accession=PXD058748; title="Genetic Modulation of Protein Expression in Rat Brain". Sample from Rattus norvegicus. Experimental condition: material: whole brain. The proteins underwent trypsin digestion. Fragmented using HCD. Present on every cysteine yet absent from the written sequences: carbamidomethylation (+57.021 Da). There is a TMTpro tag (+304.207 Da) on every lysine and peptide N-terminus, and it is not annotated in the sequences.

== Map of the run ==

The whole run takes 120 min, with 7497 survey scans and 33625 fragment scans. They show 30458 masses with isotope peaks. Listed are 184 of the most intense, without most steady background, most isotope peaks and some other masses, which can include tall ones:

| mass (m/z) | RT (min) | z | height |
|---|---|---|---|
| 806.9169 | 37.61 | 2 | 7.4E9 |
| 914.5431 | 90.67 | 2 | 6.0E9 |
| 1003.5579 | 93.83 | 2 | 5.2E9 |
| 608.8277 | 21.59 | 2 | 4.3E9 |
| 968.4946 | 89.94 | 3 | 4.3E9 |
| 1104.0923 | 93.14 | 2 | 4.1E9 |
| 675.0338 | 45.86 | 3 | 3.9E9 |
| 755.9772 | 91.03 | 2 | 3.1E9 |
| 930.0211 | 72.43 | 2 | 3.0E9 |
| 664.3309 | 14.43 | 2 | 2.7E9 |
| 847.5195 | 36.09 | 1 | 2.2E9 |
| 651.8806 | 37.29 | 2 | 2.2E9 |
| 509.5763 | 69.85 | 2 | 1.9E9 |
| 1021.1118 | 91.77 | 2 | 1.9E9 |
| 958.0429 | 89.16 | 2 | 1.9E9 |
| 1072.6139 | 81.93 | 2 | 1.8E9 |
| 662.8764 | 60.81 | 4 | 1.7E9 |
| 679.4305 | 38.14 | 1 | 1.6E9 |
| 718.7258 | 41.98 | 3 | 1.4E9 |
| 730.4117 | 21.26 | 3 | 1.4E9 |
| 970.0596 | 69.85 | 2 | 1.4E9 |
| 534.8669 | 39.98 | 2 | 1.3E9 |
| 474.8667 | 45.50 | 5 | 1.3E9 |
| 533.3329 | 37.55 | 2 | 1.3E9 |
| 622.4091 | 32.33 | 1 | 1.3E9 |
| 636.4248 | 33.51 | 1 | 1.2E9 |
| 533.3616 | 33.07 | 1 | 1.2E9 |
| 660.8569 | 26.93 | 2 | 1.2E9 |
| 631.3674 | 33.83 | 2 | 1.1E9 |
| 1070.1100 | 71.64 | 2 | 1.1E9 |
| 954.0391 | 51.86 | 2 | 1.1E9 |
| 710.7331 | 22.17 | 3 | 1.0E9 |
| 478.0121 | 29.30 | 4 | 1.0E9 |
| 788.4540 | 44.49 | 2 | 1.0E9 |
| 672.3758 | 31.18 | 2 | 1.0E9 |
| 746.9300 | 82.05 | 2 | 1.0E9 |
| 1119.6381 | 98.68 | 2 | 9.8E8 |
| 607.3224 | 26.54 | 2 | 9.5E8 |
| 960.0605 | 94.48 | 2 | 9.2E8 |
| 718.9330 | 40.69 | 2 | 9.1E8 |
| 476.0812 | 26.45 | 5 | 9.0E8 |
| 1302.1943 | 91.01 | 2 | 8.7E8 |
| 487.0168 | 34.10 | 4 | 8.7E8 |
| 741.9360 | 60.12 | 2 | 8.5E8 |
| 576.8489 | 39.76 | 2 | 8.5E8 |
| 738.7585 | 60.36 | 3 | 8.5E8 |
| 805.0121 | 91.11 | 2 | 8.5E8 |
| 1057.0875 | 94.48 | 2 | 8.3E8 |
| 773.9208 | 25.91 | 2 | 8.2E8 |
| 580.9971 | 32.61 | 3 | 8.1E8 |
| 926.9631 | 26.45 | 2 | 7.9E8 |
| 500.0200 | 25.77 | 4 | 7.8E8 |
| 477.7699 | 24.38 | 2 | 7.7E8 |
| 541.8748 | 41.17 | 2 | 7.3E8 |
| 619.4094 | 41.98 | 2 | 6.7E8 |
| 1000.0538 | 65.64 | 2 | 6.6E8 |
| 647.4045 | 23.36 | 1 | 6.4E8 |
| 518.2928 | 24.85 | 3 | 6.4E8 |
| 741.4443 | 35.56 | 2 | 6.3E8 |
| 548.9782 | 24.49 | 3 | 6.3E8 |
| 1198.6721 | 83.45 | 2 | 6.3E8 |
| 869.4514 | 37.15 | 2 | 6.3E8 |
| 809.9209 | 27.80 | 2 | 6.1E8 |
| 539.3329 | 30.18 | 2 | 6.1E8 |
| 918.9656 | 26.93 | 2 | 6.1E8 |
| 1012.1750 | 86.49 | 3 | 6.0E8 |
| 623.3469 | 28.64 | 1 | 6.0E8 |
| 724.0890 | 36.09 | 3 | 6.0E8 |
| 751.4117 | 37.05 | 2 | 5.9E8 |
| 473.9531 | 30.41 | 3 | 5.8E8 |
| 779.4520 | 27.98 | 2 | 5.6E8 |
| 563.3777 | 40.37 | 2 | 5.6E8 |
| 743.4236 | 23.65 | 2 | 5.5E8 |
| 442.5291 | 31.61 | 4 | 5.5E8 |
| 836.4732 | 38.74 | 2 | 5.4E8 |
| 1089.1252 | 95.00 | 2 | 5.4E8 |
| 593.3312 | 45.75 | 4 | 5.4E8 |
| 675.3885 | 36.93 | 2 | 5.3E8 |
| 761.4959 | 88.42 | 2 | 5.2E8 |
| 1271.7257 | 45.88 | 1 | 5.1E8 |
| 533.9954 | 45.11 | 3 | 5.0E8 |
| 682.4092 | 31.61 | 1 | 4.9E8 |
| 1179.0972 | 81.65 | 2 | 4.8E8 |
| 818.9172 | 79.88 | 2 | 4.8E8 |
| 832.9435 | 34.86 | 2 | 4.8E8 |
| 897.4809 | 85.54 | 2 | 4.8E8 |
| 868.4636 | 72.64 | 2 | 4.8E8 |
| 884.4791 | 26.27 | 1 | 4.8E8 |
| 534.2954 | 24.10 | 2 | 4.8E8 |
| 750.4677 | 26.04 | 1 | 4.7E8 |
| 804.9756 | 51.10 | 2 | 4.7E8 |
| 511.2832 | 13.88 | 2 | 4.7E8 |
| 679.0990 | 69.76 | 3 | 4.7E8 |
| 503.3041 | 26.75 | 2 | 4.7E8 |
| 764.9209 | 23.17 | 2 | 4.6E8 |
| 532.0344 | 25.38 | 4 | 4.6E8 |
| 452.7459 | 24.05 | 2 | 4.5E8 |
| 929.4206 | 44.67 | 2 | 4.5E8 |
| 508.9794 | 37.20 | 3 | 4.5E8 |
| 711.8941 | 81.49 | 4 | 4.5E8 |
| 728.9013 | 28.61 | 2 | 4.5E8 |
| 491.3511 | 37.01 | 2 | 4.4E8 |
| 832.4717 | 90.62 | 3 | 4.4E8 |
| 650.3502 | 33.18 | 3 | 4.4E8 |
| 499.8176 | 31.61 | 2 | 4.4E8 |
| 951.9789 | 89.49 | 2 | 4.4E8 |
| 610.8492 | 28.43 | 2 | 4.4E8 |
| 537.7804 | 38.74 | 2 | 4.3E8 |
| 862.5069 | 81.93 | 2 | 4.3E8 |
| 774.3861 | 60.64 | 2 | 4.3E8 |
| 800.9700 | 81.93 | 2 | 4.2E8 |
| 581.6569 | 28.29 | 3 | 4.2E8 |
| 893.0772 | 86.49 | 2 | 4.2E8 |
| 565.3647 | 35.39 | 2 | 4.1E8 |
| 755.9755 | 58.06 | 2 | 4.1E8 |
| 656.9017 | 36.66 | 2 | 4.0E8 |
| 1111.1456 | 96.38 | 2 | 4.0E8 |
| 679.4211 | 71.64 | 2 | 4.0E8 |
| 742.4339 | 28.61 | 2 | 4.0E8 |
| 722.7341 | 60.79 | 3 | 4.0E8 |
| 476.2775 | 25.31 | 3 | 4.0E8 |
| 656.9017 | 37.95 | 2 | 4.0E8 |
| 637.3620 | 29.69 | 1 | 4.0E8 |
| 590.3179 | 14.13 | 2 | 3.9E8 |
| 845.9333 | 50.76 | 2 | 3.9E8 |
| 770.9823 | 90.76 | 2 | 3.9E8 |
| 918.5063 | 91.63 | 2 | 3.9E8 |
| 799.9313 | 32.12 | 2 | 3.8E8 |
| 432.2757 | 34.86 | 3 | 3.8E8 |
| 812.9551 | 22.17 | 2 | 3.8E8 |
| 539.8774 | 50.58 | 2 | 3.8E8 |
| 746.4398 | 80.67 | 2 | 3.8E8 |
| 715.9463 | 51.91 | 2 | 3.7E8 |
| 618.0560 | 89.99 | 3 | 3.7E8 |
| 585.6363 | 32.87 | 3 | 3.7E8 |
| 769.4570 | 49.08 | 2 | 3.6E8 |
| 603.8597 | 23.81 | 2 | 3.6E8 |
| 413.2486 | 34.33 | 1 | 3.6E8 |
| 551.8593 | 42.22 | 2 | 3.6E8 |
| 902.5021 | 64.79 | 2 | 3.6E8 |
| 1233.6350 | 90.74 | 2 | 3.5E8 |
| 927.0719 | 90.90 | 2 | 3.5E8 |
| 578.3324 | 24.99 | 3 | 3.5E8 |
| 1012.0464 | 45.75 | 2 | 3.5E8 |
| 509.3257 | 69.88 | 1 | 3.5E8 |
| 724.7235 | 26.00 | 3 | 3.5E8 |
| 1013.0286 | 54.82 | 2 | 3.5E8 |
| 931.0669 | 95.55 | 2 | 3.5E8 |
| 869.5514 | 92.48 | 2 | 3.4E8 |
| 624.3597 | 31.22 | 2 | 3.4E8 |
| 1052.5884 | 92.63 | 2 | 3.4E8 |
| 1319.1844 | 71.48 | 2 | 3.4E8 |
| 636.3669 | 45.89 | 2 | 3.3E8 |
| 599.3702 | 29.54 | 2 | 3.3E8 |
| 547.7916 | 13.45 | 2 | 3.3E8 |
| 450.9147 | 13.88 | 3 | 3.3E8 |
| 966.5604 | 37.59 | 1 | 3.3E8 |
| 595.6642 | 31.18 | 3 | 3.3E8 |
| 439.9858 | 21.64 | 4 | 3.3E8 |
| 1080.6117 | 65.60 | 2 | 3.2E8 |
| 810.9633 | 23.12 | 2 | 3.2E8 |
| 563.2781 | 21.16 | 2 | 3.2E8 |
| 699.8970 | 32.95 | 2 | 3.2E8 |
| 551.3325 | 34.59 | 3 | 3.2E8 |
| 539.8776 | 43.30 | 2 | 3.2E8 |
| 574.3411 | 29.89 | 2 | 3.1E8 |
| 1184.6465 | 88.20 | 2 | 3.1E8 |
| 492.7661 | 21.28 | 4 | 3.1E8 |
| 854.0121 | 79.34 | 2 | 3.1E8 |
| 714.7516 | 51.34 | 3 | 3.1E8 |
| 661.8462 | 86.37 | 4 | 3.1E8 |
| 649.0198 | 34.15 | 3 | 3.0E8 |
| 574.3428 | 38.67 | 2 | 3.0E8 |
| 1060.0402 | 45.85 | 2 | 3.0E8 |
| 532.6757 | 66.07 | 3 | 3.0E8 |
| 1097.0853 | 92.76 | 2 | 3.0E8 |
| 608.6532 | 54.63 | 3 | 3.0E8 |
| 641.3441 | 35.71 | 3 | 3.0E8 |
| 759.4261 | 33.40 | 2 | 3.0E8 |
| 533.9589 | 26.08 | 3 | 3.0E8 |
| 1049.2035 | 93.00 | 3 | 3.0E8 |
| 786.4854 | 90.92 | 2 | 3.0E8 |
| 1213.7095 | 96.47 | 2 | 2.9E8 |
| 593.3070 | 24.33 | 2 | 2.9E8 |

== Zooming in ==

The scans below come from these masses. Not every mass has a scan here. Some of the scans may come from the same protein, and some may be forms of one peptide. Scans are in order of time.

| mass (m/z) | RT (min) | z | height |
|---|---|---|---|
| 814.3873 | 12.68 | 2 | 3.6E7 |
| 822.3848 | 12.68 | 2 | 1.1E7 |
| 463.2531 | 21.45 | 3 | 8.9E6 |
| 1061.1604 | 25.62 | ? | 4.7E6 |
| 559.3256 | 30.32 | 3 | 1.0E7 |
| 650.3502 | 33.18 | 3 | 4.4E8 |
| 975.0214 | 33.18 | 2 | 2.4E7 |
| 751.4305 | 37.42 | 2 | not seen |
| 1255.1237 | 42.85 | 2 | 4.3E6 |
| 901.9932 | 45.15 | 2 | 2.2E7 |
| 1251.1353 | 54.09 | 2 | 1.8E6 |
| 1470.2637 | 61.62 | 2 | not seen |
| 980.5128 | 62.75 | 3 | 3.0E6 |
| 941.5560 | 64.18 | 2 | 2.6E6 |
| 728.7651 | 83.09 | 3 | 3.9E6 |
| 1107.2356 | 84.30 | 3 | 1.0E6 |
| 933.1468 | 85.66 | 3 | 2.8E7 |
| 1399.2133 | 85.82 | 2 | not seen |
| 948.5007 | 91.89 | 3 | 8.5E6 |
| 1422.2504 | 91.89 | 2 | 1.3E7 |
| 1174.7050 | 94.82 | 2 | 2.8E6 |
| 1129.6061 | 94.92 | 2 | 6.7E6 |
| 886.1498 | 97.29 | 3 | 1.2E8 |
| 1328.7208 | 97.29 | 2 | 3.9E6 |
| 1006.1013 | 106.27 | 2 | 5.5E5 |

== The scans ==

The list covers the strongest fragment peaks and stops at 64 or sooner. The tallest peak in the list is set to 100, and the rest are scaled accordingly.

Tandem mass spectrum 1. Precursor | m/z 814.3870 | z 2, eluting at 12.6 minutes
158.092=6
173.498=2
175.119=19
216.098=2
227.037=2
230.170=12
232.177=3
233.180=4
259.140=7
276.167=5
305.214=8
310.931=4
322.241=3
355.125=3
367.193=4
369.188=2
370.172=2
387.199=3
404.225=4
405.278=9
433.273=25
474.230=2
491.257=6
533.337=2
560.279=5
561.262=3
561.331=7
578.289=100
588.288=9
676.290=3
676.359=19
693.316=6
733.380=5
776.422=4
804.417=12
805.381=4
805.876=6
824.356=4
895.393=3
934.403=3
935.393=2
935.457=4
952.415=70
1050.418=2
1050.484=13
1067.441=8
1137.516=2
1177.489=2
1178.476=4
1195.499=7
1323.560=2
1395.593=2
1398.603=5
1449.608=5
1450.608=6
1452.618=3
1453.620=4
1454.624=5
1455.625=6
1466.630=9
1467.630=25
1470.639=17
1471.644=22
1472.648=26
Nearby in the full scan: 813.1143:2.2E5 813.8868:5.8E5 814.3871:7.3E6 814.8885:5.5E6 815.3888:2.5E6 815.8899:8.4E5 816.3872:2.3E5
Rank 1: QQDGAMDSSQTR
Match confidence: very high
Annotation:
578.289	y5
952.415	y9
433.273	b1
175.119	y1
676.359	b3
1050.484	b7
804.417	b5
405.278	a1
305.214	tag ion
1067.441	y10
259.140	y2-NH3
561.331	b2
1195.499	y11
805.876	parent-NH3++
693.316	y6
158.092	y1-NH3
491.257	y4
733.380	b4
276.167	y2
560.279	y5-H2O
824.356	y7
935.457	b6
1178.476	y11-NH3
805.381	parent-H2O++
776.422	a5
404.225	y3
934.403	y9-H2O
561.262	y5-NH3
895.393	y8
387.199	y3-NH3
676.290	y6-NH3
1050.418	y10-NH3
935.393	y9-NH3
474.230	y4-NH3
216.098	internal SQ
1177.489	y11-H2O
533.337	a2
1137.516	b8

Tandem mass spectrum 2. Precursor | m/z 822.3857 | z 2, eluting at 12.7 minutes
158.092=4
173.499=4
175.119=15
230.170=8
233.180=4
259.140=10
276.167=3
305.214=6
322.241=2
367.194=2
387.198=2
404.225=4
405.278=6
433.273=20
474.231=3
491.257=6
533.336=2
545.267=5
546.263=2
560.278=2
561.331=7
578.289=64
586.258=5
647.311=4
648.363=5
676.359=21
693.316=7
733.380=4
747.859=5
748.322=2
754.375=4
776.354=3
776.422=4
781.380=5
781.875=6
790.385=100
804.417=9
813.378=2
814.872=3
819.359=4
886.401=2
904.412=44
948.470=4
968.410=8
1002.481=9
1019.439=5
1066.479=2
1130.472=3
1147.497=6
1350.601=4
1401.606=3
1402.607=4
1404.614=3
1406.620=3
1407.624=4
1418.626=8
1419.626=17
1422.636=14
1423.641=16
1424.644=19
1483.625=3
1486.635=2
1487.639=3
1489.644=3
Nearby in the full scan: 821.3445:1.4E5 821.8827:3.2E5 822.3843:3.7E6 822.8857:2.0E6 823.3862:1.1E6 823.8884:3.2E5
Compared with scan 1, this peptide measures about 16.00 Da heavier. Shared peaks include that scan's b4, b5, y1, y2, y3, y4, y5 and y6. Moved by the same mass: that scan's b7 to 1066.479, y9 to 968.410.
Rank 1: QQDGAM[Oxidation]DSSQTR
Match confidence: very high
Annotation:
790.385	parent-CH4SO++
578.289	y5
904.412	y9-CH4SO
676.359	b3
433.273	b1
175.119	y1
259.140	y2-NH3
1002.481	b7-CH4SO
804.417	b5
968.410	y9
561.331	b2
693.316	y6
305.214	tag ion
405.278	a1
491.257	y4
1147.497	y11-CH4SO
1019.439	y10-CH4SO
648.363	a3
733.380	b4
776.422	a5
1350.601	b10-H2O
404.225	y3
158.092	y1-NH3
474.231	y4-NH3
776.354	y7-CH4SO
276.167	y2
560.278	y5-H2O
813.378	parent-H2O++
1066.479	b7
533.336	a2
387.198	y3-NH3

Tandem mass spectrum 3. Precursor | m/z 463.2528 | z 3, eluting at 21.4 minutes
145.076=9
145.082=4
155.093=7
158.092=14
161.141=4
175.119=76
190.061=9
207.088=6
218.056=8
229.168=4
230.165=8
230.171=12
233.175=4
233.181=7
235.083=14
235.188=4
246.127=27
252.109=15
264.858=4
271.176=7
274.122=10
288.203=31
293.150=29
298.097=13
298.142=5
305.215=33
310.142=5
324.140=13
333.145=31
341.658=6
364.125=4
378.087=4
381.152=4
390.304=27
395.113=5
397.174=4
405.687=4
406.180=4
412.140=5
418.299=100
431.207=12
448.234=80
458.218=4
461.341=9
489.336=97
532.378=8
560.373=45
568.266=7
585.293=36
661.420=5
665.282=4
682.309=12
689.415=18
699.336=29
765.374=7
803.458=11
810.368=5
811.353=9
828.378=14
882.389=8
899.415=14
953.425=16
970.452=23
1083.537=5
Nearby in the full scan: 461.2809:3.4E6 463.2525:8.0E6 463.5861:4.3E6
Rank 1: LAAENHCLR
Match confidence: very high
Annotation:
418.299	b1
489.336	b2
448.234	y3
175.119	y1
560.373	b3
585.293	y4
305.215	tag ion
288.203	y2
699.336	y5
293.150	y4++
246.127	internal CL-CO
390.304	a1
970.452	y8
689.415	b4
953.425	y8-NH3
252.109	internal NH
899.415	y7
158.092	y1-NH3
828.378	y6
298.097	internal HC
431.207	y3-NH3
682.309	y5-NH3
803.458	b5
274.122	internal CL
811.353	y6-NH3
461.341	a2
532.378	a3
882.389	y7-NH3
568.266	y4-NH3
271.176	y2-NH3
341.658	y5-NH3++
661.420	a4
412.140	internal NHC
810.368	y6-H2O
381.152	internal ENH
405.687	y6-H2O++
406.180	y6-NH3++

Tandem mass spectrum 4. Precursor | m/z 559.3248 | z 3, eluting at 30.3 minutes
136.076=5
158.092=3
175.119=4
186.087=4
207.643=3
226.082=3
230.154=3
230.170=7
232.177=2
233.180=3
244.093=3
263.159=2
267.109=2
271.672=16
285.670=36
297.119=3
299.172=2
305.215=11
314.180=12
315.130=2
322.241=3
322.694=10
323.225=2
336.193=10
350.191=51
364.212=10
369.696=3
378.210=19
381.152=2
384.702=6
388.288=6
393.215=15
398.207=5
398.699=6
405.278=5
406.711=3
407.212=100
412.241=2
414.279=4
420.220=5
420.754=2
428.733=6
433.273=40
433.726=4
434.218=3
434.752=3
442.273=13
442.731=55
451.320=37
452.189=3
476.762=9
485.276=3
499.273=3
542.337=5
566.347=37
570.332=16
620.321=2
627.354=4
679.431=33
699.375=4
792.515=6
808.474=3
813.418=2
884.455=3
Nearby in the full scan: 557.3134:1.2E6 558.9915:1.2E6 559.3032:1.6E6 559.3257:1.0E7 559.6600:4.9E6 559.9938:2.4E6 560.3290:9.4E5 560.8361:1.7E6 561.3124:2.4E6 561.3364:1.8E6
Rank 1: QHENAILDK
Match confidence: very high
Annotation:
407.212	b4++
442.731	b5++
350.191	b3++
433.273	b1
566.347	y2
451.320	y1
285.670	b2++
679.431	y3
570.332	b2
305.215	tag ion
398.699	b4-NH3++
792.515	y4
398.207	b4-H2O++
405.278	a1
542.337	a2
433.726	b5-H2O++
186.087	internal NA
699.375	b3
499.273	b6++
297.119	internal ENA-H2O
884.455	b5
452.189	internal HENA
434.218	b5-NH3++
226.082	internal EN-H2O
158.092	internal NA-CO
244.093	internal EN
813.418	b4
315.130	internal ENA
267.109	internal HE
299.172	internal NAI
381.152	internal HEN

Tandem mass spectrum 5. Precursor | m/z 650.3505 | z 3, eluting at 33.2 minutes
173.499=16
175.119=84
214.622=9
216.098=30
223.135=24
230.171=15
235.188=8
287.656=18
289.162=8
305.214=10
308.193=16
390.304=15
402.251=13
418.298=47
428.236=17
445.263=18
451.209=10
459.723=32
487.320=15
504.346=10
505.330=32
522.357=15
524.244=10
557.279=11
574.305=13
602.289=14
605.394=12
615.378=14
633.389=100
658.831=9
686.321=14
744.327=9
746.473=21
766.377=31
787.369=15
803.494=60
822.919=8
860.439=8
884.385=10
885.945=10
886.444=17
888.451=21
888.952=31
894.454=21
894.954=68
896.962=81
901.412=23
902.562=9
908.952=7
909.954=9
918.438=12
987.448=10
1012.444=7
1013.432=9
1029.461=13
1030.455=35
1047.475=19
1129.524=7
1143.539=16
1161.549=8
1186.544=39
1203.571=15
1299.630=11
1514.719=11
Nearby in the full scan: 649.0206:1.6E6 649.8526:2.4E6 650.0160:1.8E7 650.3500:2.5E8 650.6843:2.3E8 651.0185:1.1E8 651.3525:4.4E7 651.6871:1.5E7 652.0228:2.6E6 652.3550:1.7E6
Rank 1: LSQIGVENTEENRR
Match confidence: very high
Annotation:
633.389	b3
175.119	y1
803.494	b5
418.298	b1
1186.544	y10-NH3
1030.455	y8-NH3
505.330	b2
459.723	y7++
766.377	y13++
216.098	internal SQ
223.135	y3++
901.412	y7-NH3
746.473	b4
1047.475	y8
445.263	y3
287.656	y4++
428.236	y3-NH3
787.369	y6-NH3
487.320	b2-H2O
390.304	a1
1203.571	y10
686.321	y5-NH3
602.289	y10++
615.378	b3-H2O
1029.461	y8-H2O
574.305	y4
605.394	a3
918.438	y7
1514.719	y13-NH3
557.279	y4-NH3
1299.630	y11-NH3
524.244	y8++
451.209	y7-NH3++
305.214	tag ion
658.831	y11++
902.562	b6
214.622	y3-NH3++
1129.524	y9-NH3

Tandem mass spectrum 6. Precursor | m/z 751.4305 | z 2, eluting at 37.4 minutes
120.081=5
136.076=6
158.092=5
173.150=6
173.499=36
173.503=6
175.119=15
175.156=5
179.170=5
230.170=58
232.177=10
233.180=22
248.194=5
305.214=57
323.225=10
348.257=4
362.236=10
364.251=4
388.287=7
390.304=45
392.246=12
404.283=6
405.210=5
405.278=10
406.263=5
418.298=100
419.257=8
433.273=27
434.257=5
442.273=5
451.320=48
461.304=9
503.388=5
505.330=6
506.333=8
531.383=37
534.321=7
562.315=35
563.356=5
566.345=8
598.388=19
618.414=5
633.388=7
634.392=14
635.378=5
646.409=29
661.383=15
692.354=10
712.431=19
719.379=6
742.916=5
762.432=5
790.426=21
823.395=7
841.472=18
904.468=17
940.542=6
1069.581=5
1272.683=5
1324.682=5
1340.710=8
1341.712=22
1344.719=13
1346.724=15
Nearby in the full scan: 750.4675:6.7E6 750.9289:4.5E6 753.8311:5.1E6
Rank 1: QEVENFK
Match confidence: very high
Annotation:
305.214	tag ion
451.320	y1
562.315	b2
433.273	b1
790.426	b4
712.431	y3
598.388	y2
841.472	y4
904.468	b5
661.383	b3
405.278	a1
633.388	a3
534.321	a2
940.542	y5
1069.581	y6
742.916	parent-NH3++
120.081	imm. F
762.432	a4

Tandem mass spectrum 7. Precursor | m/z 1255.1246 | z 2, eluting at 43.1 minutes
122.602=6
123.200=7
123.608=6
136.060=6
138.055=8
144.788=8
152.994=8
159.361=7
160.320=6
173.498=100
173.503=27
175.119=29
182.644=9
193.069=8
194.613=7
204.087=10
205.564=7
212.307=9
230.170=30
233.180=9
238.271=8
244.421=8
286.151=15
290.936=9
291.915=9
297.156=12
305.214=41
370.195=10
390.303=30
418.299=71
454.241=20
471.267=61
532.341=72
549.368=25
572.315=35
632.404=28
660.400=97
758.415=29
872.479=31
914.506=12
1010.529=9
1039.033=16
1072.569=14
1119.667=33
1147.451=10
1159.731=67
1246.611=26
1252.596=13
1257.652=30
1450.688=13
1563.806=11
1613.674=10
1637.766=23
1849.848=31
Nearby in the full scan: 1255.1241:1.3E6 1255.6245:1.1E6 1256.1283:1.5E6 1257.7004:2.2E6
Rank 1: LNQPDCGYGAGGTGVSVTPAQR
Match confidence: very high
Annotation:
660.400	b3
532.341	b2
418.299	b1
471.267	y4
305.214	tag ion
572.315	y5
1849.848	y19
872.479	b5
1257.652	y14
390.303	a1
175.119	y1
758.415	y7
632.404	a3
1246.611	parent-NH3++
1637.766	y17
454.241	y4-NH3
286.151	y2-NH3
1072.569	y11
1252.596	b8
914.506	y9
297.156	internal PAQ

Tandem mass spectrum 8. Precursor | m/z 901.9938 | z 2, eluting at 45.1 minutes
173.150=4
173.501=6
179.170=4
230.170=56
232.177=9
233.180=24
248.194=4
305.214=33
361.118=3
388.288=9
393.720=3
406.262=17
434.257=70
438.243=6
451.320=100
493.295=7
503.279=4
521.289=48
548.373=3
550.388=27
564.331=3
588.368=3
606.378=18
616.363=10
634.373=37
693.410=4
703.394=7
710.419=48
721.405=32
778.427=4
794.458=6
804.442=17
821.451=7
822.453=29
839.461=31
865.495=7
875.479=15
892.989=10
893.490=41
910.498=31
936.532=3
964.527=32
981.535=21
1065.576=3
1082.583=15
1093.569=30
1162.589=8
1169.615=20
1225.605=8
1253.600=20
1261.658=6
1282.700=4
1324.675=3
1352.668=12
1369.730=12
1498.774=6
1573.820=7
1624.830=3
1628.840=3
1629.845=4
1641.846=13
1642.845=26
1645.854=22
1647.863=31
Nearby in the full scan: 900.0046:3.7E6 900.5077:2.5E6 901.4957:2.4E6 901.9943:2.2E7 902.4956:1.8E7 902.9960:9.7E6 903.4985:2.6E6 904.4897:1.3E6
Rank 1: ESLSTAAECVK
Match confidence: very high
Annotation:
451.320	y1
434.257	b1
521.289	b2
710.419	y3
893.490	b6
634.373	b3
305.214	tag ion
721.405	b4
964.527	b7
910.498	y5
839.461	y4
1093.569	b8
822.453	b5
550.388	y2
981.535	y6
1253.600	b9
1169.615	y8
606.378	a3
804.442	b5-H2O
406.262	a1
1082.583	y7
875.479	b6-H2O
1352.668	b10
1369.730	y10
616.363	b3-H2O
892.989	parent-H2O++
1225.605	a9
703.394	b4-H2O
493.295	a2
865.495	a6
821.451	y4-H2O
794.458	a5
503.279	b2-H2O
693.410	a4
1282.700	y9
1065.576	a8
1324.675	a10
361.118	internal AEC
936.532	a7

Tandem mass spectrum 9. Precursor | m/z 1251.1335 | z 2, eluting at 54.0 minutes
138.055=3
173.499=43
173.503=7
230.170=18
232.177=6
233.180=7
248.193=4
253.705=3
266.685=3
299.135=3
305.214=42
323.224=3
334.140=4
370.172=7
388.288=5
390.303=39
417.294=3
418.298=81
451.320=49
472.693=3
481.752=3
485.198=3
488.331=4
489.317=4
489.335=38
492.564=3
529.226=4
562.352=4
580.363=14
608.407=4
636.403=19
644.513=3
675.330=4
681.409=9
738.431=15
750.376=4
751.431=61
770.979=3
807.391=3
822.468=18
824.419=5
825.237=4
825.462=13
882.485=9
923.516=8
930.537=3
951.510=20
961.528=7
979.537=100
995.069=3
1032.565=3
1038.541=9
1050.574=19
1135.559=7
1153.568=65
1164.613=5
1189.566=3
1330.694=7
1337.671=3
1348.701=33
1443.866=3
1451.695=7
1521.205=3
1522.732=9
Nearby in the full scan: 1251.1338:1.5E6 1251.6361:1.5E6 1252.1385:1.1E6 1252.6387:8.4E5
Rank 1: IAFDAESDPSNAPGSGTEK
Match confidence: very high
Annotation:
979.537	y7
418.298	b1
1153.568	b8
751.431	b4
451.320	y1
305.214	tag ion
390.303	a1
489.335	b2
1348.701	y11
951.510	b6
636.403	b3
1050.574	y8
822.468	b5
738.431	y4
580.363	y2
825.462	y5
882.485	y6
1522.732	b12
1038.541	b7
681.409	y3
923.516	a6
961.528	y7-H2O
1451.695	b11
1330.694	y11-H2O
370.172	internal PSNA
1135.559	b8-H2O
1164.613	y9
529.226	internal PGSGTE
608.407	a3
334.140	internal AFD
562.352	y2-H2O
299.135	internal PSN
1032.565	y8-H2O

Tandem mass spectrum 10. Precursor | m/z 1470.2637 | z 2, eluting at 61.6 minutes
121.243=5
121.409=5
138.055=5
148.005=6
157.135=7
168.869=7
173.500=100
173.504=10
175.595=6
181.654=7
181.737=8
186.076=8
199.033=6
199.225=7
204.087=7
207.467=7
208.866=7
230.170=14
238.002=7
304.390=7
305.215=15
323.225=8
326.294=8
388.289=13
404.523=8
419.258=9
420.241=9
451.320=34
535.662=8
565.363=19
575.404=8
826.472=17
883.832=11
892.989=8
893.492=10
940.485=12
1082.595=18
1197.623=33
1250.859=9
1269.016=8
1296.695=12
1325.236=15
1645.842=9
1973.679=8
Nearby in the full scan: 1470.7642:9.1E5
Rank 1: DKDDDVPQFTSAGENFNK
Match confidence: high
Annotation:
451.320	y1
1197.623	b5
565.363	y2
1082.595	b4
826.472	y4
305.215	tag ion
1296.695	b6
420.241	b1

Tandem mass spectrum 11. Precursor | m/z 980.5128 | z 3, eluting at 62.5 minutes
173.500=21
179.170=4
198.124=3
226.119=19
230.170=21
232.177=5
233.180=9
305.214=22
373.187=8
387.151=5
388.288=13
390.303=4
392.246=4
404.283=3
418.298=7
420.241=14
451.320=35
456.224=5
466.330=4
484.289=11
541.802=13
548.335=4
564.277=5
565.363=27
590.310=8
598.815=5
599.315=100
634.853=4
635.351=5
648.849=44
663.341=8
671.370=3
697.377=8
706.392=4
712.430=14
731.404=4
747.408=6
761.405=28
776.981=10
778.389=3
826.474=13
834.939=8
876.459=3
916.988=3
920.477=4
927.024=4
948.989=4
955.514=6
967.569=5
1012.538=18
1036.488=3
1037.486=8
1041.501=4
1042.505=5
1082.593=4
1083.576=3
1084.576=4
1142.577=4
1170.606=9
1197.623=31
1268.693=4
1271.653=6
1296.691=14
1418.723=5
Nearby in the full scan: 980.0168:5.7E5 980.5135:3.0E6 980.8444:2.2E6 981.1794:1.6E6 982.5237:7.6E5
The same neutral mass as scan 10, in a different charge state. Shared peaks include scan 10's b1, b4, b5, b6, y1, y2 and y4.
Rank 1: DKDDDVPQFTSAGENFNK
Match confidence: very high
Annotation:
599.315	b5++
648.849	b6++
451.320	y1
1197.623	b5
761.405	b8++
565.363	y2
305.214	tag ion
226.119	internal PQ
1012.538	y6
420.241	b1
712.430	y3
1296.691	b6
541.802	b4++
826.474	y4
484.289	b3++
1170.606	y8
373.187	internal PQF
834.939	b9++
590.310	b5-H2O++
697.377	b7++
1271.653	y9
955.514	y5
1418.723	y10
967.569	b3
548.335	y2-NH3
392.246	a1
1082.593	b4
1268.693	a6
1084.576	y7 isotope
198.124	internal PQ-CO
778.389	internal KDDD
876.459	b10-H2O++
1083.576	y7

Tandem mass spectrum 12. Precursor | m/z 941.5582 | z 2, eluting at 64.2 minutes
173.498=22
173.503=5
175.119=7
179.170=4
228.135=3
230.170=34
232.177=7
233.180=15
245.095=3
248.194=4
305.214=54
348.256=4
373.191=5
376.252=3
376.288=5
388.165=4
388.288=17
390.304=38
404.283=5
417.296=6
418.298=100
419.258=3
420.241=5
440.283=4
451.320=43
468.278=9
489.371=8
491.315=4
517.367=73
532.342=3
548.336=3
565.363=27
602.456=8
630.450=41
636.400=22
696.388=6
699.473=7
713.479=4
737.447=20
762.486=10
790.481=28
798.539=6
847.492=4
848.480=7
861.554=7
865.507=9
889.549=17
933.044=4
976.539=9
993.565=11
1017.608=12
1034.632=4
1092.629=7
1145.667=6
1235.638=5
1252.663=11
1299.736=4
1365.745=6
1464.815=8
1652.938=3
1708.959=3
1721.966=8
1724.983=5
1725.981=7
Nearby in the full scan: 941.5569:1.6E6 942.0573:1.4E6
Rank 1: IVICVQQTANK
Match confidence: very high
Annotation:
418.298	b1
517.367	b2
305.214	tag ion
451.320	y1
630.450	b3
390.304	a1
790.481	b4
565.363	y2
636.400	y3
737.447	y4
889.549	b5
1017.608	b6
1252.663	y8
993.565	y6
762.486	a4
976.539	y6-NH3
865.507	y5
489.371	a2
1464.815	y10
602.456	a3
1092.629	y7
848.480	y5-NH3
861.554	a5
1145.667	b7
1365.745	y9
373.191	internal VIC
1235.638	y8-NH3
1299.736	b9-H2O
933.044	parent-NH3++
847.492	y5-H2O
388.165	internal CVQ
548.336	y2-NH3
228.135	internal VQ

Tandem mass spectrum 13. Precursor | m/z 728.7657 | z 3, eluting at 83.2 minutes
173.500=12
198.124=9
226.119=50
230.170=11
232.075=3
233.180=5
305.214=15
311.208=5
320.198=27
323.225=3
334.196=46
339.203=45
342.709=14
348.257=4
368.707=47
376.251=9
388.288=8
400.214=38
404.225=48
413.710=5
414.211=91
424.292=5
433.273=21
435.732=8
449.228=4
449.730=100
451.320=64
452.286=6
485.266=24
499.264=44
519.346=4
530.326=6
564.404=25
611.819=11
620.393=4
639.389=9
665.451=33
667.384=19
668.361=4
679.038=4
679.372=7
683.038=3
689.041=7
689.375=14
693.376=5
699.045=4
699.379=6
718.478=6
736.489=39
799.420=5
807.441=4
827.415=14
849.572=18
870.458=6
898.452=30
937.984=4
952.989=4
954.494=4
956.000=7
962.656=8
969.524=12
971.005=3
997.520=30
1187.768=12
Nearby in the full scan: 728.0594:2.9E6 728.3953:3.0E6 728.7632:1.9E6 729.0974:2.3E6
Rank 1: AGPHCAVPQLIATLK
Match confidence: very high
Annotation:
449.730	b6++
414.211	b5++
451.320	y1
226.119	internal PQ
334.196	b4++
339.203	internal PQL
499.264	b7++
736.489	y4
665.451	y3
997.520	b7
898.452	b6
564.404	y2
433.273	b2
667.384	b4
849.572	y5
305.214	tag ion
827.415	b5
969.524	a7
1187.768	y8
611.819	b9++
376.251	b1
639.389	a4
198.124	internal PQ-CO
962.656	y6
452.286	internal PQLI
530.326	b3
870.458	a6
718.478	y4-H2O
799.420	a5
348.257	a1
668.361	b10++
232.075	internal CA

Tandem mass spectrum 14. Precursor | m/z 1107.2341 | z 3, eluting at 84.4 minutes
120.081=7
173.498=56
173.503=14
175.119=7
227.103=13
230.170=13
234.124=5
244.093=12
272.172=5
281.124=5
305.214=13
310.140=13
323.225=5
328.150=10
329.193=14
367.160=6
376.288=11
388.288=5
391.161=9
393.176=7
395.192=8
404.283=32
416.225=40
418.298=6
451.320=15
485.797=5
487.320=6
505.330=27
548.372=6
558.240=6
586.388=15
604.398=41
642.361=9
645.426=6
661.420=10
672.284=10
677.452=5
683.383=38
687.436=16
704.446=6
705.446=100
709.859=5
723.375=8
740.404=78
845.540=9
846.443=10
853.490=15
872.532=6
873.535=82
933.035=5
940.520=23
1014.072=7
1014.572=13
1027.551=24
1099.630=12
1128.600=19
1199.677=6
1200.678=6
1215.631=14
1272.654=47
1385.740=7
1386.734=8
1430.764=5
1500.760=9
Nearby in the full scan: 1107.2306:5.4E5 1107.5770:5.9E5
Rank 1: VTVTPAPETTENFQDLGSTSSLGPGISGPR
Match confidence: very high
Annotation:
705.446	b4
873.535	b6
740.404	y8
1272.654	y14
604.398	b3
416.225	y4
683.383	y7
404.283	b1
505.330	b2
1027.551	y11
940.520	y10
1128.600	y12
687.436	b4-H2O
586.388	b3-H2O
853.490	y9
329.193	y3
1215.631	y13
305.214	tag ion
227.103	internal PE
310.140	internal PET-H2O
1099.630	b8
244.093	internal EN
376.288	a1
328.150	internal PET
672.284	internal PETTEN
845.540	a6
1500.760	y16
391.161	internal ENF
395.192	internal PAPE
723.375	y8-NH3
1386.734	y15 isotope
1385.740	y15
120.081	imm. F
175.119	y1
1200.678	b9
558.240	internal PETTE
487.320	b2-H2O
272.172	y2
677.452	a4
1430.764	b11

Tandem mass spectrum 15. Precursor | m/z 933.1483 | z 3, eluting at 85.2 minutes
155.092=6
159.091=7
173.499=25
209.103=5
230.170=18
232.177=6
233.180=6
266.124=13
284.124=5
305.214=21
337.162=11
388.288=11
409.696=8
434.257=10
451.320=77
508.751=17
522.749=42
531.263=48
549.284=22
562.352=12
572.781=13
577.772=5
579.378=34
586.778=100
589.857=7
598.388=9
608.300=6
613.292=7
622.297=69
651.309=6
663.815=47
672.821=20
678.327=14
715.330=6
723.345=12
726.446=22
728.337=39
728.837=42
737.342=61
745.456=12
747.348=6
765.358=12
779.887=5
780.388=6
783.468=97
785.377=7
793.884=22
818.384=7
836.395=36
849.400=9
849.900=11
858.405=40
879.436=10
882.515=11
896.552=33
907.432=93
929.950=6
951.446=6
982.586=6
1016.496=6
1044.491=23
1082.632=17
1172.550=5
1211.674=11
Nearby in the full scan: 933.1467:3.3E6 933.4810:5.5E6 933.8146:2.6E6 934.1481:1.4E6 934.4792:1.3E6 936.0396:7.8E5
Rank 1: EDESAAHQATEIEWLGFQK
Match confidence: very high
Annotation:
586.778	b8++
783.468	y4
907.432	b6
451.320	y1
622.297	b9++
737.342	b11++
663.815	b10-H2O++
728.837	b11-H2O++ isotope
522.749	b7++
858.405	b13++
728.337	b11-H2O++
836.395	b5
579.378	y2
896.552	y5
1044.491	b7
726.446	y3
549.284	b2
793.884	b12++
305.214	tag ion
672.821	b10++
1082.632	y6
678.327	b3
266.124	internal HQ
562.352	y2-NH3
765.358	b4
1211.674	y7
337.162	internal AHQ
849.900	b13-NH3++
879.436	a6
434.257	b1
849.400	b13-H2O++
159.091	imm. W
818.384	b5-H2O
613.292	b9-H2O++
785.377	b12-NH3++
1016.496	a7
747.348	b4-H2O
951.446	b14++
1172.550	b8
577.772	b8-H2O++
209.103	internal AH

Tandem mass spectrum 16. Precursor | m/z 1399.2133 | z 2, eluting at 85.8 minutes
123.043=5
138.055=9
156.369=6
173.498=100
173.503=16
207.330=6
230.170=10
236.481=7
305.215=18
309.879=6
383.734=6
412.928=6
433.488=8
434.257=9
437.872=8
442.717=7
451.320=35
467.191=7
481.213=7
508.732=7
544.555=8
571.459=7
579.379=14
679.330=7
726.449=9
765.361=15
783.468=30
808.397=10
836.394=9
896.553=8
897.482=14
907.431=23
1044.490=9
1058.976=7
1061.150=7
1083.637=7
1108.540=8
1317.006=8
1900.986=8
Same neutral mass as scan 15, at another charge. Recurring here: scan 15's b5, b6, b7, y1, y2, y3, y4 and y5.
Rank 1: EDESAAHQATEIEWLGFQK
Match confidence: very high
Annotation:
451.320	y1
783.468	y4
907.431	b6
305.215	tag ion
765.361	b4
579.379	y2
808.397	a5
726.449	y3
836.394	b5
1044.490	b7
434.257	b1
896.553	y5

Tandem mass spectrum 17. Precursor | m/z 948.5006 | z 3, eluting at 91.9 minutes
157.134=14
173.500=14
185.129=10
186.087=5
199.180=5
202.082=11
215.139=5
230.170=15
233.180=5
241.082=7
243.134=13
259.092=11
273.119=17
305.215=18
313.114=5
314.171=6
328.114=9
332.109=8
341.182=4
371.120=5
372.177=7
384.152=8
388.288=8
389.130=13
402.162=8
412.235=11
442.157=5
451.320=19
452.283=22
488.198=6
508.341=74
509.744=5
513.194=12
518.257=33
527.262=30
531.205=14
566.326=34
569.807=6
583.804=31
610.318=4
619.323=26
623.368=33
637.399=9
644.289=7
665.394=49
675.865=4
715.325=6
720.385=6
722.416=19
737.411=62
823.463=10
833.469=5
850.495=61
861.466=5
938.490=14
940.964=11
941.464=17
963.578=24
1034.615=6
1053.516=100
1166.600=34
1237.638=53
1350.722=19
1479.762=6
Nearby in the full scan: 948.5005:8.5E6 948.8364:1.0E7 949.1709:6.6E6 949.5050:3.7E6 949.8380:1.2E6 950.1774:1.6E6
Rank 1: FNVGTDDIAIEESNAIINDGK
Match confidence: very high
Annotation:
1053.516	b7
508.341	y2
737.411	y4
850.495	y5
1237.638	b9
665.394	b3
1166.600	b8
566.326	b2
623.368	y3
963.578	y6
452.283	b1
451.320	y1
722.416	b4
1350.722	b10
305.215	tag ion
273.119	internal SNA
157.134	internal IA-CO
938.490	b6
243.134	internal IE
389.130	internal GTDD
259.092	internal EE
202.082	internal SN
185.129	internal IA
823.463	b5
637.399	a3
332.109	internal TDD
402.162	internal ESNA
241.082	internal EE-H2O
372.177	internal IEE
720.385	y4-NH3
1034.615	y7
314.171	internal AIE
1479.762	b11
833.469	y5-NH3
215.139	internal IE-CO
186.087	internal NA

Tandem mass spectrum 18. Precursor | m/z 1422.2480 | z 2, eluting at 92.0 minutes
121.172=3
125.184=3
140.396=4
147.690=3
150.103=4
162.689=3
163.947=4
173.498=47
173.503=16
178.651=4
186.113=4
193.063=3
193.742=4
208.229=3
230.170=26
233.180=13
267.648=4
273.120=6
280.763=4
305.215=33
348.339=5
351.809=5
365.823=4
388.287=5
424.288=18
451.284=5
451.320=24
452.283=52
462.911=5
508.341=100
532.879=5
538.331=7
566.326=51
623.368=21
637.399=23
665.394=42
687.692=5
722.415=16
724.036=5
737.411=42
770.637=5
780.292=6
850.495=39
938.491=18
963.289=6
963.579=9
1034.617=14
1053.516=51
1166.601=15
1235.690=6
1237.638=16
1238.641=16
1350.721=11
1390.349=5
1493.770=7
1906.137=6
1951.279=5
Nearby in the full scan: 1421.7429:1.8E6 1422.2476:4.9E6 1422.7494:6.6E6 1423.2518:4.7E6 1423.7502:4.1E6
The same neutral mass as scan 17, in a different charge state and at about the same time. Recurring here: scan 17's b10, y1, y2, y3, y4, y5, y6 and y7.
Rank 1: FNVGTDDIAIEESNAIINDGK
Match confidence: very high
Annotation:
508.341	y2
452.283	b1
566.326	b2
1053.516	b7
665.394	b3
737.411	y4
850.495	y5
305.215	tag ion
451.320	y1
637.399	a3
623.368	y3
938.491	b6
424.288	a1
722.415	b4
1238.641	b9 isotope
1237.638	b9
1166.601	b8
1034.617	y7
1350.721	b10
963.579	y6
538.331	a2
1493.770	y11
273.120	internal SNA
1235.690	y9

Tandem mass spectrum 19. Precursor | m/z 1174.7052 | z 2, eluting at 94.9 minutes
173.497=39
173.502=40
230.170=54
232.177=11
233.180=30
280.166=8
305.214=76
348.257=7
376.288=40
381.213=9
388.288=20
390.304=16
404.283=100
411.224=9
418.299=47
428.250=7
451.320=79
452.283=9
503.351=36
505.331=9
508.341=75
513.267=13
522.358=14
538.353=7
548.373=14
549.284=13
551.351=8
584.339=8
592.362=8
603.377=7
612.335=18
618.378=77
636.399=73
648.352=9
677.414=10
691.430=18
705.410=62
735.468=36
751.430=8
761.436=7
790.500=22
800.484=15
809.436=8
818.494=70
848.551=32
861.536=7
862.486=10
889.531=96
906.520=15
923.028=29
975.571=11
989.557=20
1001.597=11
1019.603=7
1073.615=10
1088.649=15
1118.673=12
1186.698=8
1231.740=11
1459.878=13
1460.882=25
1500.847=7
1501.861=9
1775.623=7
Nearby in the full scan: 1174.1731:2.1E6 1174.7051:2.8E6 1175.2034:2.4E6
Rank 1: VVDSLAPSITNVLVQGK
Match confidence: very high
Annotation:
404.283	b1
889.531	b6
451.320	y1
618.378	b3
305.214	tag ion
508.341	y2
636.399	y3
818.494	b5
705.410	b4
376.288	a1
735.468	y4
503.351	b2
848.551	y5
790.500	a5
612.335	internal PSITNV
800.484	b5-H2O
513.267	internal PSITN
1459.878	y11
677.414	a4
1073.615	b8
1501.861	b12 isotope
1186.698	b9
1500.847	b12
861.536	a6
428.250	internal ITNV

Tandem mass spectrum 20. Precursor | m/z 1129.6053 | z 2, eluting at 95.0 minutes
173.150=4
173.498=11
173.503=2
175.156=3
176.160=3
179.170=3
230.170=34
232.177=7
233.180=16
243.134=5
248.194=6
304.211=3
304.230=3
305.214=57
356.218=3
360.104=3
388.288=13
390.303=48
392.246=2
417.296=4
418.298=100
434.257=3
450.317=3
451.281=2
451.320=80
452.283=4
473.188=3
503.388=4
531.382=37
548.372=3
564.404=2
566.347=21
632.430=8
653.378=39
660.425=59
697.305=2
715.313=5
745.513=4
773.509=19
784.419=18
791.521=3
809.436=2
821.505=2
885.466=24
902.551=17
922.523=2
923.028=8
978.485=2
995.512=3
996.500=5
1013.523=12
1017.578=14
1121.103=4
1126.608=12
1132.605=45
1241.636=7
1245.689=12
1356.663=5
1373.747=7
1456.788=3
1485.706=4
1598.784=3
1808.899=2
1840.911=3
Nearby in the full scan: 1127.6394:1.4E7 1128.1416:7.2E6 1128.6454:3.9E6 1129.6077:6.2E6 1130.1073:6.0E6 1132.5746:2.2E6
Rank 1: ILELEDDIQTMSDK
Match confidence: very high
Annotation:
418.298	b1
451.320	y1
660.425	b3
305.214	tag ion
390.303	a1
1132.605	b7
653.378	y3
531.382	b2
885.466	y5
566.347	y2
773.509	b4
784.419	y4
902.551	b5
1017.578	b6
1013.523	y6
1245.689	b8
1126.608	y7
632.430	a3
1241.636	y8
1373.747	b9
243.134	internal LE
996.500	y6-NH3
1356.663	y9
1121.103	parent-NH3++
1485.706	y10
503.388	a2
745.513	a4
1840.911	y13
995.512	y6-H2O
356.218	internal LEL
473.188	internal LEDD
360.104	internal EDD
1456.788	b10-H2O
1598.784	y11

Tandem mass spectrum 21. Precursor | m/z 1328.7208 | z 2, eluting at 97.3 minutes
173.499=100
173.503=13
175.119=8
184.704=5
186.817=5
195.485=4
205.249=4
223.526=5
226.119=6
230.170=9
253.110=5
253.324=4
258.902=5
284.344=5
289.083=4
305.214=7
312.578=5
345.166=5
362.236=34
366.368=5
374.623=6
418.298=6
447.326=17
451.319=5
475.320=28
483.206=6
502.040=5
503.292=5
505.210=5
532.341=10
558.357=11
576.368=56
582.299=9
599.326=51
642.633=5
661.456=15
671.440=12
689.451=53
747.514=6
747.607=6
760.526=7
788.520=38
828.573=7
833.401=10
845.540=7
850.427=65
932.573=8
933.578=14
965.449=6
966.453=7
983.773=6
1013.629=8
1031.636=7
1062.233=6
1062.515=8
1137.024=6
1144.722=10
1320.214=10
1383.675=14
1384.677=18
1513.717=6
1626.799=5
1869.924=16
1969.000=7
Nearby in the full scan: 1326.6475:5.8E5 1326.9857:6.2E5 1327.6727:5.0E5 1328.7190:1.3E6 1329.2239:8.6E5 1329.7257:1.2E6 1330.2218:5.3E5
Rank 1: GLTIVGSVLEGTFLDNHPQAQR
Match confidence: very high
Annotation:
850.427	y7
576.368	b3
689.451	b4
599.326	y5
788.520	b5
362.236	b1
475.320	b2
1384.677	y12 isotope
447.326	a2
661.456	a4
1383.675	y12
671.440	b4-H2O
558.357	b3-H2O
1144.722	b9
833.401	y7-NH3
1320.214	parent-NH3++
582.299	y5-NH3
932.573	b7
1013.629	b8-H2O
175.119	y1
305.214	tag ion
1031.636	b8
966.453	y8 isotope
760.526	a5
845.540	b6
965.449	y8
226.119	internal PQ

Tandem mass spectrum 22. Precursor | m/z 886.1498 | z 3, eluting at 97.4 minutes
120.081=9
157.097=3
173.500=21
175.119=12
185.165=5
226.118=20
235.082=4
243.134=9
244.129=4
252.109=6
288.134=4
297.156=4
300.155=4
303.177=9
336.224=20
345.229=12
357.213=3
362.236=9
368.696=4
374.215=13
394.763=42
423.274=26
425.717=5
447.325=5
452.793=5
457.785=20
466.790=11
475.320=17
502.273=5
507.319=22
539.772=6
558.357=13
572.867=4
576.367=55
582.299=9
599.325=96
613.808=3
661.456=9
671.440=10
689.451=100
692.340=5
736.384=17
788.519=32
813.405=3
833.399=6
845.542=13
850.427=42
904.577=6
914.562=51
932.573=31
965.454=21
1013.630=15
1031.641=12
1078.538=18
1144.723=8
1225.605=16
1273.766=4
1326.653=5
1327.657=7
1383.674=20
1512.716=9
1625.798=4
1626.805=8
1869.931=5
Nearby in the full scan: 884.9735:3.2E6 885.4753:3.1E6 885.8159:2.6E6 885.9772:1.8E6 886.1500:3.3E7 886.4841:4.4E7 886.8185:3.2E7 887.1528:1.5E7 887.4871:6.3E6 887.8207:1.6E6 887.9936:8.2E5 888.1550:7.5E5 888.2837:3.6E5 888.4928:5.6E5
Same neutral mass as scan 21, at another charge and at about the same time. The peaks in common include that scan's b7, b8, b9, y1, y5, y7, y8 and y12.
Rank 1: GLTIVGSVLEGTFLDNHPQAQR
Match confidence: very high
Annotation:
689.451	b4
599.325	y5
576.367	b3
914.562	b7-H2O
850.427	y7
788.519	b5
932.573	b7
965.454	y8
1383.674	y12
226.118	internal PQ
1078.538	y9
475.320	b2
736.384	y6
1225.605	y10
1013.630	b8-H2O
558.357	b3-H2O
374.215	y3
845.542	b6
175.119	y1
1031.641	b8
671.440	b4-H2O
1512.716	y13
243.134	internal LE
582.299	y5-NH3
362.236	b1
120.081	imm. F
303.177	y2
661.456	a4
1144.723	b9
1626.805	y14 isotope
1327.657	y11 isotope
833.399	y7-NH3
539.772	y9++
904.577	a7
252.109	internal NH
1326.653	y11
502.273	y4
425.717	y7++
447.325	a2
692.340	y12++
300.155	internal LEG
368.696	y6++
297.156	internal PQA
1273.766	b10
244.129	internal VGS
1625.798	y14
157.097	internal VG
813.405	y14++
357.213	internal IVGS

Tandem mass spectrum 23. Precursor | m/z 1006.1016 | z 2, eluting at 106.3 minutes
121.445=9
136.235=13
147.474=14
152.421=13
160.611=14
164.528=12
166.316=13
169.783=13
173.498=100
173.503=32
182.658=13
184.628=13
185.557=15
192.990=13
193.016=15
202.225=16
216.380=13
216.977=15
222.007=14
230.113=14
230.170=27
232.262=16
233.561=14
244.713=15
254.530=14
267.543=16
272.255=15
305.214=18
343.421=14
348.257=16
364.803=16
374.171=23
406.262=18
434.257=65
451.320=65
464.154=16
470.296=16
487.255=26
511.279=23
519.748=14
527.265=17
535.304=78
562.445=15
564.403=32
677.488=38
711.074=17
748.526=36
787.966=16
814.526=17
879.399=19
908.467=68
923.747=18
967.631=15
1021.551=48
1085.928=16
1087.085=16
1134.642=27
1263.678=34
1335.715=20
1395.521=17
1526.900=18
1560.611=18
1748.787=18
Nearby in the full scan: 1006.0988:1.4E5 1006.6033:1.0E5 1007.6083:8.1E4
Rank 1: ETPFELIEALLK
Match confidence: very high
Annotation:
535.304	b2
908.467	b5
434.257	b1
451.320	y1
1021.551	b6
677.488	y3
748.526	y4
1263.678	b8
564.403	y2
1134.642	b7
487.255	internal PFEL
374.171	internal PFE
406.262	a1
305.214	tag ion

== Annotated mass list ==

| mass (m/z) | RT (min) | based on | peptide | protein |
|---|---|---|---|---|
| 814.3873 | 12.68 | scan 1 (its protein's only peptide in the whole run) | QQDGAMDSSQTR | Atp2b3 (rests on one peptide) |
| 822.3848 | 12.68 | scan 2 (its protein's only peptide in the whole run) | QQDGAM[Oxidation]DSSQTR | Atp2b3 (rests on one peptide) |
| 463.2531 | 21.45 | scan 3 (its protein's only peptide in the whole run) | LAAENHCLR | Adcy5 (or a close relative) (rests on one peptide) |
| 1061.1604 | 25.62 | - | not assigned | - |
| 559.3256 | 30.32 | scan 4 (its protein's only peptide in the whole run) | QHENAILDK | Daam2 (rests on one peptide) |
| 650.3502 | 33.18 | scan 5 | LSQIGVENTEENRR | Aldoc |
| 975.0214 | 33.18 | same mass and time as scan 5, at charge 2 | LSQIGVENTEENRR | Aldoc |
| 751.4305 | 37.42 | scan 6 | QEVENFK | Larp1 |
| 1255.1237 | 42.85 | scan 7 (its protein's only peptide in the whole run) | LNQPDCGYGAGGTGVSVTPAQR | Nlrx1 (rests on one peptide) |
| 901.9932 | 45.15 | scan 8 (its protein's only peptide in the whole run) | ESLSTAAECVK | Exoc8 (rests on one peptide) |
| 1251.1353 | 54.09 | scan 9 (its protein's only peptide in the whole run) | IAFDAESDPSNAPGSGTEK | Elmo2 (rests on one peptide) |
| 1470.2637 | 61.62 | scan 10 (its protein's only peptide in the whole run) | DKDDDVPQFTSAGENFNK | Lap3 (rests on one peptide) |
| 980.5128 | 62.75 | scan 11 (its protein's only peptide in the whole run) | DKDDDVPQFTSAGENFNK | Lap3 (rests on one peptide) |
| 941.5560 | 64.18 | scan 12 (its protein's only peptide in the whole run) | IVICVQQTANK | Rabgap1 (rests on one peptide) |
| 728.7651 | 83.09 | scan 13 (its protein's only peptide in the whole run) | AGPHCAVPQLIATLK | Pf4 (rests on one peptide) |
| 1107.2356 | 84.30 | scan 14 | VTVTPAPETTENFQDLGSTSSLGPGISGPR | Tbc1d10b |
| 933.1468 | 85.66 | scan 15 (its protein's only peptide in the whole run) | EDESAAHQATEIEWLGFQK | Ermn (rests on one peptide) |
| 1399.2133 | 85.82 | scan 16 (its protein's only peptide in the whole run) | EDESAAHQATEIEWLGFQK | Ermn (rests on one peptide) |
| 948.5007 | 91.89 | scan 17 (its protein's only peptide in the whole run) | FNVGTDDIAIEESNAIINDGK | Nrxn1 (rests on one peptide) |
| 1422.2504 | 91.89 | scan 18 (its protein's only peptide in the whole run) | FNVGTDDIAIEESNAIINDGK | Nrxn1 (rests on one peptide) |
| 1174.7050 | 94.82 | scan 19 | VVDSLAPSITNVLVQGK | Phkb |
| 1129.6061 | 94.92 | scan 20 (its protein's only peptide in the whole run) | ILELEDDIQTMSDK | Calcoco1 (rests on one peptide) |
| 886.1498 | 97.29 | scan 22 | GLTIVGSVLEGTFLDNHPQAQR | Slc12a5 |
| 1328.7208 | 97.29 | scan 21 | GLTIVGSVLEGTFLDNHPQAQR | Slc12a5 |
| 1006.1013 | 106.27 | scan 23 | ETPFELIEALLK | Dhx9 |